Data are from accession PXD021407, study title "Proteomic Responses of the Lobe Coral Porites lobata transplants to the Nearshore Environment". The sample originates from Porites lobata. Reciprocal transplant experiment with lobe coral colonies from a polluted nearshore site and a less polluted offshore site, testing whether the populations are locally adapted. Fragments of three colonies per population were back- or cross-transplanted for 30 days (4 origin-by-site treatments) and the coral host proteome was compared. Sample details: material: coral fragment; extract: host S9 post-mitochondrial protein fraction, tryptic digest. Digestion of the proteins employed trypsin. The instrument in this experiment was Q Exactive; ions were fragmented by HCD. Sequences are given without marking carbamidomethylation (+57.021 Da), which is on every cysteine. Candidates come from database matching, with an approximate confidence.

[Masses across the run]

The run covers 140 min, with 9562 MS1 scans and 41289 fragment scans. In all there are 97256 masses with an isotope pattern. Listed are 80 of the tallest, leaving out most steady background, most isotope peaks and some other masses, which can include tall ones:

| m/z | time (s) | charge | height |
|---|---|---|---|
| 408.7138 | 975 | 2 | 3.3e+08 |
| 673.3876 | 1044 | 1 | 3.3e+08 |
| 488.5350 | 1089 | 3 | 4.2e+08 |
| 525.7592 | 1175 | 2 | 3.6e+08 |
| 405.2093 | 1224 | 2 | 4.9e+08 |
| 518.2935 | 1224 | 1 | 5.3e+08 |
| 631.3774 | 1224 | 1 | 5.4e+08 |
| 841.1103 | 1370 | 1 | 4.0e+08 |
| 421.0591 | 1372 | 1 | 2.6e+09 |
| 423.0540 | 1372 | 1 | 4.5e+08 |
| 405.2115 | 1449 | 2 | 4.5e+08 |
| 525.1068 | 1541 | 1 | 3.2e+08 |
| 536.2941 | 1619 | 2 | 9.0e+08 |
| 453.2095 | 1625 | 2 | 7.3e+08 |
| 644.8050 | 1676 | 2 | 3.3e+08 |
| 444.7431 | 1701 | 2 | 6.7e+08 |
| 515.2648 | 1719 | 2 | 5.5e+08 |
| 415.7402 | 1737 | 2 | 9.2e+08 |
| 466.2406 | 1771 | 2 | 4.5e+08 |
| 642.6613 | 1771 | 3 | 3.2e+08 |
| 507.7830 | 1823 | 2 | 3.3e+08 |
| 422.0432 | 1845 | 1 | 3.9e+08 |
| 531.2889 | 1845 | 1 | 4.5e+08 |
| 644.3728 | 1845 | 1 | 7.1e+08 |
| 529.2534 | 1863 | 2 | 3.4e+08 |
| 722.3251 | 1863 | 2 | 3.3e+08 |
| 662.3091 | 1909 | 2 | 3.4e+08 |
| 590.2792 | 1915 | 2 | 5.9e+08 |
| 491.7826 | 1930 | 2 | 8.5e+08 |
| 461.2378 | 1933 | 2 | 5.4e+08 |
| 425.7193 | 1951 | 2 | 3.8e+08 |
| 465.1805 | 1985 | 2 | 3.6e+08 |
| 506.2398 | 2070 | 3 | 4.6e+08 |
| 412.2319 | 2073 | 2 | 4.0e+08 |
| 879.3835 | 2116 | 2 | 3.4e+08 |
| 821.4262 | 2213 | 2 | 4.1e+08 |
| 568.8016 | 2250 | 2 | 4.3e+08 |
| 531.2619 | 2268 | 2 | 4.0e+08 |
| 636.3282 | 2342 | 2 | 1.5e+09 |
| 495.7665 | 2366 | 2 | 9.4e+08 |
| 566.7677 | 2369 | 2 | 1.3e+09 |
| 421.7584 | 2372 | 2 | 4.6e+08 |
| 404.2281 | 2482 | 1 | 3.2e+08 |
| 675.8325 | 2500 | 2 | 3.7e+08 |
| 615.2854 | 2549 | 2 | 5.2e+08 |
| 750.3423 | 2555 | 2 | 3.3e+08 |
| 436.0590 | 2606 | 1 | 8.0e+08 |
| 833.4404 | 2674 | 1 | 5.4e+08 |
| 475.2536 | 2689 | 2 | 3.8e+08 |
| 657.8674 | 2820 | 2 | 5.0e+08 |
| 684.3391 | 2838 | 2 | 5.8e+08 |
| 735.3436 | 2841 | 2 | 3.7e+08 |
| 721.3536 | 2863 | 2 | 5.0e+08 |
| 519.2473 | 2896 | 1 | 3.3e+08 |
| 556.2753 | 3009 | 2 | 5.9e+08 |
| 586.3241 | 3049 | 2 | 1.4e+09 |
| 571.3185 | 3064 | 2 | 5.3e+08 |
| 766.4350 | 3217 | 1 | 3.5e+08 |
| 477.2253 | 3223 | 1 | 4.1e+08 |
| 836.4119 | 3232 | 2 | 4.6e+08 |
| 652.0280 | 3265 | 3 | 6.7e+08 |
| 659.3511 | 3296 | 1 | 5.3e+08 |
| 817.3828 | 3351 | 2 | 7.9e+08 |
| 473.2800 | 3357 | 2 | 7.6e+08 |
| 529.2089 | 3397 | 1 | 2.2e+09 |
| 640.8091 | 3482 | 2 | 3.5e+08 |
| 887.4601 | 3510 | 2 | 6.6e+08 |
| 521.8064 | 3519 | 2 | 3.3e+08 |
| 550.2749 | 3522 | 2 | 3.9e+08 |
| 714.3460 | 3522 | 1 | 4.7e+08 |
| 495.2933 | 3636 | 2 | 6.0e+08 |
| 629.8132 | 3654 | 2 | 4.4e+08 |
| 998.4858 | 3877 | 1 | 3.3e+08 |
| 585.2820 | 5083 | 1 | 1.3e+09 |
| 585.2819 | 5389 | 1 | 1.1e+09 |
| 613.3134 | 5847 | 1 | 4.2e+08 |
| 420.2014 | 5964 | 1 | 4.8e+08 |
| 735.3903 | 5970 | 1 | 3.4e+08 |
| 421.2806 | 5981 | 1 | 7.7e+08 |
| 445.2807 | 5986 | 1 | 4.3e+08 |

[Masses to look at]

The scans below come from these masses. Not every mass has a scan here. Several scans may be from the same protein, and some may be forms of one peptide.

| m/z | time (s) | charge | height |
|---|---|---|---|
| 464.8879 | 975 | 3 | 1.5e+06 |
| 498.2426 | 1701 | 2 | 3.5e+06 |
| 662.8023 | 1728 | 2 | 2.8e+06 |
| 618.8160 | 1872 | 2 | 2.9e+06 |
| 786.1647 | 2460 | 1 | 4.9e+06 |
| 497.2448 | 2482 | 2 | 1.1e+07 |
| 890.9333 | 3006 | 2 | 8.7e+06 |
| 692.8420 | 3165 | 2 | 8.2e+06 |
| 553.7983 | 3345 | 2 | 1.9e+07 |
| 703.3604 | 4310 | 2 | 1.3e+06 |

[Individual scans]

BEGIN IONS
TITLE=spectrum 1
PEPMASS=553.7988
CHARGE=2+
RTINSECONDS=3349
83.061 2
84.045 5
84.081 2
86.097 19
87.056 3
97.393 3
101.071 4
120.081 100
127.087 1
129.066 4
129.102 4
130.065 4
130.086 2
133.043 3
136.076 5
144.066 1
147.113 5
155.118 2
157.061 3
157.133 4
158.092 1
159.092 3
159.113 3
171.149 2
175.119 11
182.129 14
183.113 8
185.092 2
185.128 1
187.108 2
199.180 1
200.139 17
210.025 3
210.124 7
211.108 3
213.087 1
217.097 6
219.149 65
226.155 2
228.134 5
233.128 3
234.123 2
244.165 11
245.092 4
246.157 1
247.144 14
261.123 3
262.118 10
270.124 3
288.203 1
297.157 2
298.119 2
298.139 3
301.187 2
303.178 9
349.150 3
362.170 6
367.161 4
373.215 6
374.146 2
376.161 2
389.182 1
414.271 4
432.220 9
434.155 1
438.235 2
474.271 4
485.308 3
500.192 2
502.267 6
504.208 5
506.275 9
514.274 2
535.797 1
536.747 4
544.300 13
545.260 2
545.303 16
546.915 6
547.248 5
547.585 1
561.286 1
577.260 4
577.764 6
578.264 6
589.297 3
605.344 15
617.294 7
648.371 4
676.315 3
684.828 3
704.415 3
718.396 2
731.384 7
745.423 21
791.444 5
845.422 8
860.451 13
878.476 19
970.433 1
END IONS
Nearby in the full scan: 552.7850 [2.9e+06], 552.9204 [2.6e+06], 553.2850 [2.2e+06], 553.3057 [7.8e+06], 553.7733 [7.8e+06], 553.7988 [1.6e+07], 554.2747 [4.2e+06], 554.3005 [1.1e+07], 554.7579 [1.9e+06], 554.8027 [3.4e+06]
Ion assignments: {"immonium K-NH3": 84.081, "immonium L/I": 86.097, "int(AG-CO)": 101.071, "immonium F": 120.081, "int(AG)": 129.066, "y1-H2O": 129.102, "y1-NH3": 130.086, "immonium Y": 136.076, "y1": 147.113, "int(DP-CO)": 185.092, "int(DP)": 213.087, "a2": 219.149, "y2-H2O": 226.155, "int(PY-CO)": 233.128, "y2": 244.165, "b2": 247.144, "int(PY)": 261.123, "b3": 362.170, "y7^2": 373.215, "int(PYAG)": 389.182, "y4": 414.271, "y5": 485.308, "int(PYAGL)": 502.267, "y6": 648.371, "y7": 745.423, "b8-H2O": 845.422, "y8": 860.451}
Peptide call: FVDPYAGLPK (99%)
From: Elongation factor-1 gamma (PLOB_00026268, A0ABN8RSY3)

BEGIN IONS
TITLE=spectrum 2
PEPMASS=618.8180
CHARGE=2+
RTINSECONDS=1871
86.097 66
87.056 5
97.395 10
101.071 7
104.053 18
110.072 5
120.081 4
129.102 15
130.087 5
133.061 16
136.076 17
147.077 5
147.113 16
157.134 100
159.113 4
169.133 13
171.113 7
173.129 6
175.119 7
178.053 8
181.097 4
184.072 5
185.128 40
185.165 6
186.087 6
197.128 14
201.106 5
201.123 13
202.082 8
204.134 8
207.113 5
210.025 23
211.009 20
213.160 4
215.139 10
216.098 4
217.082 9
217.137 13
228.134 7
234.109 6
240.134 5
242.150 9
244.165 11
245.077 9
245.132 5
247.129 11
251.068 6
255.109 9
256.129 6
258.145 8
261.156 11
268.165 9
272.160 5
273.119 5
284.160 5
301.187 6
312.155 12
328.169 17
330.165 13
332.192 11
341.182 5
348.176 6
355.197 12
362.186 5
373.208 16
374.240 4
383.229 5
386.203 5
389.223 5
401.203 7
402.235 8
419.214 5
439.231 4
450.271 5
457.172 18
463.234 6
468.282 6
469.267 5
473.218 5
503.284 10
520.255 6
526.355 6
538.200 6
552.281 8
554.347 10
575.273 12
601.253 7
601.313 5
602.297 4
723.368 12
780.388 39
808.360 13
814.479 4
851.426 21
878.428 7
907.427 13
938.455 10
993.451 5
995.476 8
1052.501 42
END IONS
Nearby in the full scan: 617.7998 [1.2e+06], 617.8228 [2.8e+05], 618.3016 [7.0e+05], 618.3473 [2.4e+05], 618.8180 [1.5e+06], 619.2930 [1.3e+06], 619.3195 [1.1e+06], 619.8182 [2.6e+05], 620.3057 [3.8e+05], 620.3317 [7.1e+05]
Ion assignments: {"immonium L/I": 86.097, "y1-H2O": 129.102, "y1-NH3": 130.087, "immonium Y": 136.076, "y1": 147.113, "a2": 157.134, "int(LG)": 171.113, "int(GGS-H2O)": 184.072, "b2": 185.128, "int(AGG)": 186.087, "int(GGS)": 202.082, "int(GSA)": 216.098, "int(LGG)": 228.134, "b3": 242.150, "y2": 244.165, "int(TGP)": 256.129, "int(GGSA)": 273.119, "y3-NH3": 284.160, "y3": 301.187, "y7^2": 362.186, "b5": 386.203, "y4": 402.235, "b6-H2O": 439.231, "y5": 503.284, "y7": 723.368, "y8": 780.388, "y9": 851.426, "y10": 938.455, "y11": 995.476, "y12": 1052.501}
Peptide call: ALGGSAGGYTTGPK (99%)
From: Aminotransferase class I/classII large domain-containing protein (PLOB_00006381, A0ABN8NAY6)
Likely co-fragmented peptide: MPVVSNSACAAK, 2+, precursor 617.80. Ions: b3 328.169, y5 520.255, y8 808.360, y9 907.427

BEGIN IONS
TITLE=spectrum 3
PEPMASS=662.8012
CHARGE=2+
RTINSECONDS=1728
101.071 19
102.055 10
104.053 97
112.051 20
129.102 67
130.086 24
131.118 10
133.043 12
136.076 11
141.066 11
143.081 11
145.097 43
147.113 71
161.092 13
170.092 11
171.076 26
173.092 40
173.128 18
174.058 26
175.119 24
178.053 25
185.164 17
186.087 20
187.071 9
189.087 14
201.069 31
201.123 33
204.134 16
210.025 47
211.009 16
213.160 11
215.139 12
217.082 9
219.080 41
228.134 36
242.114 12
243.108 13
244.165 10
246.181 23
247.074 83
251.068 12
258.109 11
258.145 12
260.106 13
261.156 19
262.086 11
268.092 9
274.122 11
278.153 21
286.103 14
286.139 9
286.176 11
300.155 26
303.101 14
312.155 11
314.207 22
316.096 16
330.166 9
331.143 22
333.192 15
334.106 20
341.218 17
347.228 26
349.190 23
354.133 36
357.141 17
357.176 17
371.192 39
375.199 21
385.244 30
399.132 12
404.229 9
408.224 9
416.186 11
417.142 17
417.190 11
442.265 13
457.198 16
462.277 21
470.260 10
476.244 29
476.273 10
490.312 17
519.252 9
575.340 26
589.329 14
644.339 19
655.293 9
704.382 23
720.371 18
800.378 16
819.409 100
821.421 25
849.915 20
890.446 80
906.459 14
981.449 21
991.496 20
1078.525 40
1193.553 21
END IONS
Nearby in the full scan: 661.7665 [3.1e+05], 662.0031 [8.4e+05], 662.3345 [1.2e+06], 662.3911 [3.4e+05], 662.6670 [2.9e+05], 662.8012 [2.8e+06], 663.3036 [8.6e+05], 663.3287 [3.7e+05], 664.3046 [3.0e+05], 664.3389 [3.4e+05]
Ion assignments: {"immonium M": 104.053, "y1-H2O": 129.102, "y1-NH3": 130.086, "immonium C(cam)": 133.043, "y1": 147.113, "b2": 186.087, "y2": 204.134, "b3": 243.108, "y4": 375.199, "y5": 476.244, "y6": 589.329, "y7": 720.371, "y8": 821.421, "y9": 981.449}
Peptide call: ANGTCTMITGNGK (99%)
From: Metallo-beta-lactamase domain-containing protein 1 (PLOB_00042849, A0ABN8N020)

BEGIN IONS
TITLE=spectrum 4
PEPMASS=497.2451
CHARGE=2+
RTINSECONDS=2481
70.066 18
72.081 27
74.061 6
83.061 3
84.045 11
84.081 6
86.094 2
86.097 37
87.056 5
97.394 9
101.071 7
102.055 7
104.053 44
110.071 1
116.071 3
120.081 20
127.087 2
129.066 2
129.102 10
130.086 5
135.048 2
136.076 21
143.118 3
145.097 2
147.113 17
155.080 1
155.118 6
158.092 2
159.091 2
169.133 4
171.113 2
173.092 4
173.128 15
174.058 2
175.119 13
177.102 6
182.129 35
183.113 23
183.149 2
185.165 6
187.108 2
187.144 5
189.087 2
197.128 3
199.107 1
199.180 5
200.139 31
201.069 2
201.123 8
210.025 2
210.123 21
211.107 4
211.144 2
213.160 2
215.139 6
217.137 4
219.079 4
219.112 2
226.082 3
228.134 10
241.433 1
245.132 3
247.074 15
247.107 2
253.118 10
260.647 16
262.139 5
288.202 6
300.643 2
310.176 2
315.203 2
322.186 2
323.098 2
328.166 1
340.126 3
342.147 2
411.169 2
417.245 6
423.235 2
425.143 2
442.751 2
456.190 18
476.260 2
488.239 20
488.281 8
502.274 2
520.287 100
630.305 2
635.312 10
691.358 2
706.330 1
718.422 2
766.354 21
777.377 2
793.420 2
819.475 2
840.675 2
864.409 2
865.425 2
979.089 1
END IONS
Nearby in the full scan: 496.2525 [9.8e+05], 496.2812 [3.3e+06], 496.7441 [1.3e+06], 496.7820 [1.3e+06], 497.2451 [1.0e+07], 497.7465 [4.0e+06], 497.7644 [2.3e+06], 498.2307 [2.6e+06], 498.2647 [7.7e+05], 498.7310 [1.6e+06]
Ion assignments: {"immonium P": 70.066, "immonium V": 72.081, "immonium T": 74.061, "immonium Q-NH3": 84.045, "a1": 101.071, "immonium M": 104.053, "immonium F": 120.081, "y1-NH3": 158.092, "int(PT-CO)": 171.113, "y1": 175.119, "int(PT)": 199.107, "a2": 200.139, "b2-H2O": 210.123, "b2-NH3": 211.107, "int(MD-CO)": 219.079, "b2": 228.134, "int(MD)": 247.074, "y4^2": 260.647, "y2": 322.186, "b3-NH3": 342.147, "y3": 423.235, "b4-H2O": 456.190, "prec-H2O^2": 488.239, "y4-H2O": 502.274, "y4": 520.287, "y5": 635.312, "y6": 766.354, "y7": 865.425}
Peptide call: QVMDPTFR (99%)
From: Elongation factor-1 gamma (PLOB_00026268, A0ABN8RSY3)

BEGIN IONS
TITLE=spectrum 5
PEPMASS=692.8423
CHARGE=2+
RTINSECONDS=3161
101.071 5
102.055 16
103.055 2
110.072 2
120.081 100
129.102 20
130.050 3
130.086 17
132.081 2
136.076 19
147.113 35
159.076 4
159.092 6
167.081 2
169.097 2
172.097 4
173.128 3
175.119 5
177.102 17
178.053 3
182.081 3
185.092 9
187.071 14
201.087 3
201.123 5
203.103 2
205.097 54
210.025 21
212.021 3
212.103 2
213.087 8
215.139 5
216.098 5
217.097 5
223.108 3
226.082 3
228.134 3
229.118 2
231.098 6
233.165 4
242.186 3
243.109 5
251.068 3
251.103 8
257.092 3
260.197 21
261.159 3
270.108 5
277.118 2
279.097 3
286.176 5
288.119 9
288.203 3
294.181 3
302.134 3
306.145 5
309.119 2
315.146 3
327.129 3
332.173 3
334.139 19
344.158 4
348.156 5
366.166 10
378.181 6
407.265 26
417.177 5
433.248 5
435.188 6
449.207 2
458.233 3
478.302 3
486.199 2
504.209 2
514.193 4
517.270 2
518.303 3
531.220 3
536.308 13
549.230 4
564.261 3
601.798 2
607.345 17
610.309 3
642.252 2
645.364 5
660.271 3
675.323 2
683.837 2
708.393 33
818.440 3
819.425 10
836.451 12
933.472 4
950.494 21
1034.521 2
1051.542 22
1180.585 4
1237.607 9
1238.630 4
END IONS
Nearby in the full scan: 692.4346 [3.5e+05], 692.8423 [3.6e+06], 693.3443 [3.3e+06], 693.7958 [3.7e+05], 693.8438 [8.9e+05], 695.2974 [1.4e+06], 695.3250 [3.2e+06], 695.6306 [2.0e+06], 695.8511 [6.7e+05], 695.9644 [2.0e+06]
Ion assignments: {"immonium Q": 101.071, "immonium E": 102.055, "immonium F": 120.081, "y1-H2O": 129.102, "y1-NH3": 130.086, "y1": 147.113, "int(GE-CO)": 159.076, "a2": 177.102, "int(GE)": 187.071, "int(AE)": 201.087, "int(ET-CO)": 203.103, "b2": 205.097, "int(ET-H2O)": 213.087, "int(TN)": 216.098, "int(ET)": 231.098, "int(FL-CO)": 233.165, "y2-H2O": 242.186, "int(NQ)": 243.109, "y2": 260.197, "int(FL)": 261.159, "int(GET-H2O)": 270.108, "int(EF)": 277.118, "int(GET)": 288.119, "int(TAE)": 302.134, "a3": 306.145, "b3": 334.139, "int(TNQ)": 344.158, "int(AEF)": 348.156, "y3": 407.265, "b4-H2O": 417.177, "b4": 435.188, "int(TAEF)": 449.207, "y9-H2O^2": 517.270, "y4-H2O": 518.303, "b5-H2O": 531.220, "y4": 536.308, "b5": 549.230, "y5": 607.345, "prec-H2O^2": 683.837, "y6": 708.393, "y7-H2O": 818.440, "y7-NH3": 819.425, "y7": 836.451, "y8-NH3": 933.472, "y8": 950.494, "y9-NH3": 1034.521, "y9": 1051.542, "y10": 1180.585, "y11": 1237.607}
Peptide call: FGETNQTAEFLK (99%)
From: Elongation factor-1 gamma (PLOB_00026268, A0ABN8RSY3)

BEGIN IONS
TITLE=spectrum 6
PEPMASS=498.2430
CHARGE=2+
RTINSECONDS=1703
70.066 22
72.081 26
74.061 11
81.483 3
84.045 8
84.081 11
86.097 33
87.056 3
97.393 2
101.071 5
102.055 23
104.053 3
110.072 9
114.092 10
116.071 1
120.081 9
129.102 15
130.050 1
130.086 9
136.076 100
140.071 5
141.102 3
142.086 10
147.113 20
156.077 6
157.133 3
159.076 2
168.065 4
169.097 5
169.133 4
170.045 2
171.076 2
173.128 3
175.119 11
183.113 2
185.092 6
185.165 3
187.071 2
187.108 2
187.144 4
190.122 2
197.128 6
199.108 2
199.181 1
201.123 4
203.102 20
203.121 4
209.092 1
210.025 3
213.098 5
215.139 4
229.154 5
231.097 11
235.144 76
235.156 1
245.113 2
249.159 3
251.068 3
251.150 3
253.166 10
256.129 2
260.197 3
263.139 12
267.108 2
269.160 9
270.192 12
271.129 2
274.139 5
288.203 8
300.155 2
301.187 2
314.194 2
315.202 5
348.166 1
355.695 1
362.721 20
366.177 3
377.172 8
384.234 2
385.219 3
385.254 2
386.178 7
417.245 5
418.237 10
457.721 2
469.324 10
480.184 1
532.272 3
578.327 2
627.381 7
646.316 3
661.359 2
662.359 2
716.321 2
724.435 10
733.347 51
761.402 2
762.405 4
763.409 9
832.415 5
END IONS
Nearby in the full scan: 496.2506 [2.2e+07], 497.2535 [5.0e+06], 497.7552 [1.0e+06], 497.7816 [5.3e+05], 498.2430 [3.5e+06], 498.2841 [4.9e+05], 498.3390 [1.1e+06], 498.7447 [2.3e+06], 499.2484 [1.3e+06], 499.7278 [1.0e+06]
Ion assignments: {"immonium V": 72.081, "immonium E-H2O": 84.045, "immonium L/I": 86.097, "immonium N": 87.056, "immonium E": 102.055, "immonium Y": 136.076, "int(VS-H2O)": 169.097, "y1": 175.119, "int(VS)": 187.108, "a2": 235.144, "b2": 263.139, "y2-H2O": 270.192, "y2": 288.203, "y3": 417.245, "y4": 532.272, "y5": 646.316, "y6-NH3": 716.321, "y6": 733.347, "y7": 832.415}
Peptide call: YVSNDELR (99%)
From: Elongation factor-1 gamma (PLOB_00026268, A0ABN8RSY3)

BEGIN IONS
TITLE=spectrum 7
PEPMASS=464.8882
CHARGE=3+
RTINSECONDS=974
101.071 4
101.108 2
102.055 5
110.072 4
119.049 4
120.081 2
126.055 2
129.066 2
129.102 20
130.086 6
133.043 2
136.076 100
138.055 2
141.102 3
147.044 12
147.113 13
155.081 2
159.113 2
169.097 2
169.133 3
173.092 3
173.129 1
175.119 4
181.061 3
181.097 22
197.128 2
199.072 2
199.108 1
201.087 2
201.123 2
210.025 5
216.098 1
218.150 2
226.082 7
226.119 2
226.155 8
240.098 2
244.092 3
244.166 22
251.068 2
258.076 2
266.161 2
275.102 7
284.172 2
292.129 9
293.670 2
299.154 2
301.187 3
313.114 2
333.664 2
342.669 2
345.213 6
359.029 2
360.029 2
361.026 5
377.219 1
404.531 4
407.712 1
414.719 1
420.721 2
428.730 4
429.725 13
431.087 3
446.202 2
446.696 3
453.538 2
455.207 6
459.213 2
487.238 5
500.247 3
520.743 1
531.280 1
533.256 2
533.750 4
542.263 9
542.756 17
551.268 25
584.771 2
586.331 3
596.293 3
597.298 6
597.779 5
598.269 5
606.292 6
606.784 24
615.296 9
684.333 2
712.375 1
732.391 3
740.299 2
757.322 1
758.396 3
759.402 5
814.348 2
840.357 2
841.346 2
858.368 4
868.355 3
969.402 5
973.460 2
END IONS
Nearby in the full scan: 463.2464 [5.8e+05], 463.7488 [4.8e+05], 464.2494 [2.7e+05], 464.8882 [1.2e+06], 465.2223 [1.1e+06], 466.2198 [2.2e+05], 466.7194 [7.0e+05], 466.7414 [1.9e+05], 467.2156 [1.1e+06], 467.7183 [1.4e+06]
Ion assignments: {"immonium Q": 101.071, "immonium K": 101.108, "immonium E": 102.055, "y1-H2O": 129.102, "y1-NH3": 130.086, "immonium Y": 136.076, "y1": 147.113, "int(TP-H2O)": 181.097, "int(TP)": 199.108, "int(QD-CO)": 216.098, "y2-H2O": 226.155, "int(QD)": 244.092, "y2": 244.166, "b2-NH3": 275.102, "b2": 292.129, "y3": 345.213, "y8-H2O^2": 420.721, "y8^2": 429.725, "prec-NH3^3": 459.213, "y9^2": 487.238, "y5": 531.280, "y10-H2O^2": 542.263, "y10-NH3^2": 542.756, "y10^2": 551.268, "y11-H2O^2": 606.292, "y11-NH3^2": 606.784, "y11^2": 615.296}
Peptide call: YQQDGNRGETPK (99%)
From: Synaptosomal-associated protein (PLOB_00026187, A0ABN8NQ75)

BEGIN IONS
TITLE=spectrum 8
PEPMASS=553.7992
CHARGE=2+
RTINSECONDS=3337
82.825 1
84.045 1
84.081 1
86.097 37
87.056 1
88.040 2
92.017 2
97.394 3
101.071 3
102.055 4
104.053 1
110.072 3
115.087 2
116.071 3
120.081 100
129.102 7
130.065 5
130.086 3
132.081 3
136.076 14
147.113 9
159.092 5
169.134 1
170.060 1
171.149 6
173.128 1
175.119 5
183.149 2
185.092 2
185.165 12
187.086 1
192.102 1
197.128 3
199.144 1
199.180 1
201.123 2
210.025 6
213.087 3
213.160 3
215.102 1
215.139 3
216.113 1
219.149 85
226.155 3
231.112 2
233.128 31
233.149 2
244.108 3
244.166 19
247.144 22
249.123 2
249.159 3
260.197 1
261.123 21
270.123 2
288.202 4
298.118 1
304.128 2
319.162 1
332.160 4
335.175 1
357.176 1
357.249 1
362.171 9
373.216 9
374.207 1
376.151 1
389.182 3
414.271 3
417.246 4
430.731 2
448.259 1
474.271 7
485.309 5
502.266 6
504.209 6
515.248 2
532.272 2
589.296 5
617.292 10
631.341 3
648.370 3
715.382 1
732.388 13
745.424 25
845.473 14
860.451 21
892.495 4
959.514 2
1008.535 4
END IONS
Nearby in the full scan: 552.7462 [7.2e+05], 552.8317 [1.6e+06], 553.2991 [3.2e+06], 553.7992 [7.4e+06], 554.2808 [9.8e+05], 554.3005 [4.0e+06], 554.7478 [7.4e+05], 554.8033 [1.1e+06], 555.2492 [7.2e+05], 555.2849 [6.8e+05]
The same precursor as scan 1 and at about the same time. Recurring here: that scan's y1, y2, y4, y5, y6, y7, y7^2 and y8.
Ion assignments: {"immonium K-NH3": 84.081, "immonium L/I": 86.097, "immonium D": 88.040, "immonium F": 120.081, "y1-H2O": 129.102, "y1-NH3": 130.086, "immonium Y": 136.076, "y1": 147.113, "int(DP-CO)": 185.092, "int(DP)": 213.087, "int(VD)": 215.102, "a2": 219.149, "y2-H2O": 226.155, "int(PY-CO)": 233.128, "y2": 244.166, "b2": 247.144, "int(PY)": 261.123, "int(PYA)": 332.160, "y3": 357.249, "b3": 362.171, "y7^2": 373.216, "int(DPY)": 376.151, "int(PYAG)": 389.182, "y4": 414.271, "y8^2": 430.731, "y5": 485.309, "int(PYAGL)": 502.266, "y6-NH3": 631.341, "y6": 648.370, "y7": 745.424, "y8": 860.451, "y9": 959.514}
Peptide call: FVDPYAGLPK (99%)
From: Elongation factor-1 gamma (PLOB_00026268, A0ABN8RSY3)

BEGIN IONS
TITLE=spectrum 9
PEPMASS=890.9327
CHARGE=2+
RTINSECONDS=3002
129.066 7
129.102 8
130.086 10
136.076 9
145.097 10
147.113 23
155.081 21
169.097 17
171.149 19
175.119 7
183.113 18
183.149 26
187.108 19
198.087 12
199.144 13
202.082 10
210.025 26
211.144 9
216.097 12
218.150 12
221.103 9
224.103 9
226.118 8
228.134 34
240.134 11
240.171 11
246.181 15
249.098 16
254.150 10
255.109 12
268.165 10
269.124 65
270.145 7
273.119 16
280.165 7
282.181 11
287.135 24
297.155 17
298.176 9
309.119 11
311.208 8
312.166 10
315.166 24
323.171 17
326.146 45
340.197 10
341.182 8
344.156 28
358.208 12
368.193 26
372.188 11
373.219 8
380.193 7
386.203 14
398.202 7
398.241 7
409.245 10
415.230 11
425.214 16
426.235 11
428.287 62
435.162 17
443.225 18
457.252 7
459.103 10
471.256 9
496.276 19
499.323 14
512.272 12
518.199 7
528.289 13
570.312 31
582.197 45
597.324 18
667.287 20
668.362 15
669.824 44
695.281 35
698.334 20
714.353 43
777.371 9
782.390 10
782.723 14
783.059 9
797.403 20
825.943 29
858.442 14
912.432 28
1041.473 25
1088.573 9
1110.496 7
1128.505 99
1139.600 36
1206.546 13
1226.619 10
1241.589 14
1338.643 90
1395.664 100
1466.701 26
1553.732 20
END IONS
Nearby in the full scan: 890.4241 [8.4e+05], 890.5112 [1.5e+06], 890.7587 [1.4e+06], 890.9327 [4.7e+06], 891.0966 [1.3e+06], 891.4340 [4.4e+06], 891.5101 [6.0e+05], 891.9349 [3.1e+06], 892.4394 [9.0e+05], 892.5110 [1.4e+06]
Ion assignments: {"b2": 129.066, "y1-H2O": 129.102, "y1-NH3": 130.086, "immonium Y": 136.076, "y1": 147.113, "int(GP)": 155.081, "int(VS-H2O)": 169.097, "int(PI-CO)": 183.149, "int(VS)": 187.108, "int(SAG-H2O)": 198.087, "int(PI)": 211.144, "int(SAG)": 216.097, "int(AGP)": 226.118, "b3": 228.134, "y2": 246.181, "int(GPI)": 268.165, "int(PIS-H2O)": 280.165, "b4-H2O": 297.155, "int(PIS)": 298.176, "b4": 315.166, "a5": 358.208, "b5-H2O": 368.193, "b5": 386.203, "y3": 409.245, "a6": 415.230, "b6-H2O": 425.214, "b6": 443.225, "y4": 496.276, "y5": 597.324, "y6": 668.362, "y12^2": 669.824, "y13^2": 698.334, "y15^2": 777.371, "y7": 797.403, "y8": 912.432, "y9": 1041.473, "y10-H2O": 1110.496, "y10": 1128.505, "y11": 1241.589, "y12": 1338.643, "y13": 1395.664, "y14": 1466.701, "y15": 1553.732}
Peptide call: GAVSAGPISEDEATSYVK (99%)
From: Cyclic nucleotide-binding domain-containing protein (PLOB_00004732, A0ABN8NA95)

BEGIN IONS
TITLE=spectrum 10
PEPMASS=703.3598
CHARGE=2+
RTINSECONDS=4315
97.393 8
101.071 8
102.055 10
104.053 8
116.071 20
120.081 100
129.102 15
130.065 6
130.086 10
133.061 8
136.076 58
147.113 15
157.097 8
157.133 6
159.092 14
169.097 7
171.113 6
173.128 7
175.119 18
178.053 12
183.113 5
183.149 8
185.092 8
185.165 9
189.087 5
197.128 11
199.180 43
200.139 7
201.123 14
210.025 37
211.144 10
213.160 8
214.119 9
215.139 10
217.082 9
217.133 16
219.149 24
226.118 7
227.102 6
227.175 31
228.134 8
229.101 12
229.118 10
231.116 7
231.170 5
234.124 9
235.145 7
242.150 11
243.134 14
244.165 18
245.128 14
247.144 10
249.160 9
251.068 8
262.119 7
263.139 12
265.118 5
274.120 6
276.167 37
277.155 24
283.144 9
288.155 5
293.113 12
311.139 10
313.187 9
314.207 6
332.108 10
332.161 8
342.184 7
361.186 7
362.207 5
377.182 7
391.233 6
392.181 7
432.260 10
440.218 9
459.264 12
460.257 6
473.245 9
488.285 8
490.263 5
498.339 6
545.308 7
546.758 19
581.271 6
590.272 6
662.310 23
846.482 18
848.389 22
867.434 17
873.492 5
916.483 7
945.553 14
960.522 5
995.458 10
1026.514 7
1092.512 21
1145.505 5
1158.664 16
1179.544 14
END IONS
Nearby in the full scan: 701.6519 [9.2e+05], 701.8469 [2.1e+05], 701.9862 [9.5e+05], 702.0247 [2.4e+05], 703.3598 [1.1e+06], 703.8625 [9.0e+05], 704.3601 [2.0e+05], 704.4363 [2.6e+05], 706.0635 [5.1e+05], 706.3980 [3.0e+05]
Ion assignments: {"immonium F": 120.081, "immonium W": 159.092, "y1": 175.119, "a2": 199.180, "b2": 227.175, "y2": 276.167, "b3": 314.207, "int(SPF)": 332.161, "y4": 490.263, "y9^2": 546.758, "y10-H2O^2": 581.271, "y10^2": 590.272, "y6": 662.310, "y7": 848.389, "y8": 995.458, "y9": 1092.512, "y10": 1179.544}
Peptide call: LISPFWGDVDTR (99%)
From: Sushi, von Willebrand factor type A, EGF and pentraxin domain-containing protein 1 (PLOB_00000912, A0ABN8N3L1)

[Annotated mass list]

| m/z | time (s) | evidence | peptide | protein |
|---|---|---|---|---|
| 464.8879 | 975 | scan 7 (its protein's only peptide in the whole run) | YQQDGNRGETPK | Synaptosomal-associated protein (A0ABN8NQ75) (rests on one peptide) |
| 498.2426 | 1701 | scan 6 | YVSNDELR | Elongation factor-1 gamma (A0ABN8RSY3) |
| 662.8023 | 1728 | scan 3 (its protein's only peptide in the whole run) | ANGTCTMITGNGK | Metallo-beta-lactamase domain-containing protein 1 (A0ABN8N020) (rests on one peptide) |
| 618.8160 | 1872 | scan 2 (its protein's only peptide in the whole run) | ALGGSAGGYTTGPK | Aminotransferase class I/classII large domain-containing protein (A0ABN8NAY6) (rests on one peptide) |
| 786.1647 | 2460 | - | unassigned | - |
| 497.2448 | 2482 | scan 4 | QVMDPTFR | Elongation factor-1 gamma (A0ABN8RSY3) |
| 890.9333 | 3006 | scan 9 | GAVSAGPISEDEATSYVK | Cyclic nucleotide-binding domain-containing protein (A0ABN8NA95) |
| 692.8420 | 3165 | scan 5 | FGETNQTAEFLK | Elongation factor-1 gamma (A0ABN8RSY3) |
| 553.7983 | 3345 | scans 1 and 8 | FVDPYAGLPK | Elongation factor-1 gamma (A0ABN8RSY3) |
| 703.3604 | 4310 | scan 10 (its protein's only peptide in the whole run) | LISPFWGDVDTR | Sushi, von Willebrand factor type A, EGF and pentraxin domain-containing protein 1 (A0ABN8N3L1) (rests on one peptide) |

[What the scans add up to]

- Scans 1, 4, 5, 6 and 8: 4 peptides of Elongation factor-1 gamma (PLOB_00026268, A0ABN8RSY3). These scans cover residues 34-45, 72-79, 168-175 and 267-276 of its 426 residues.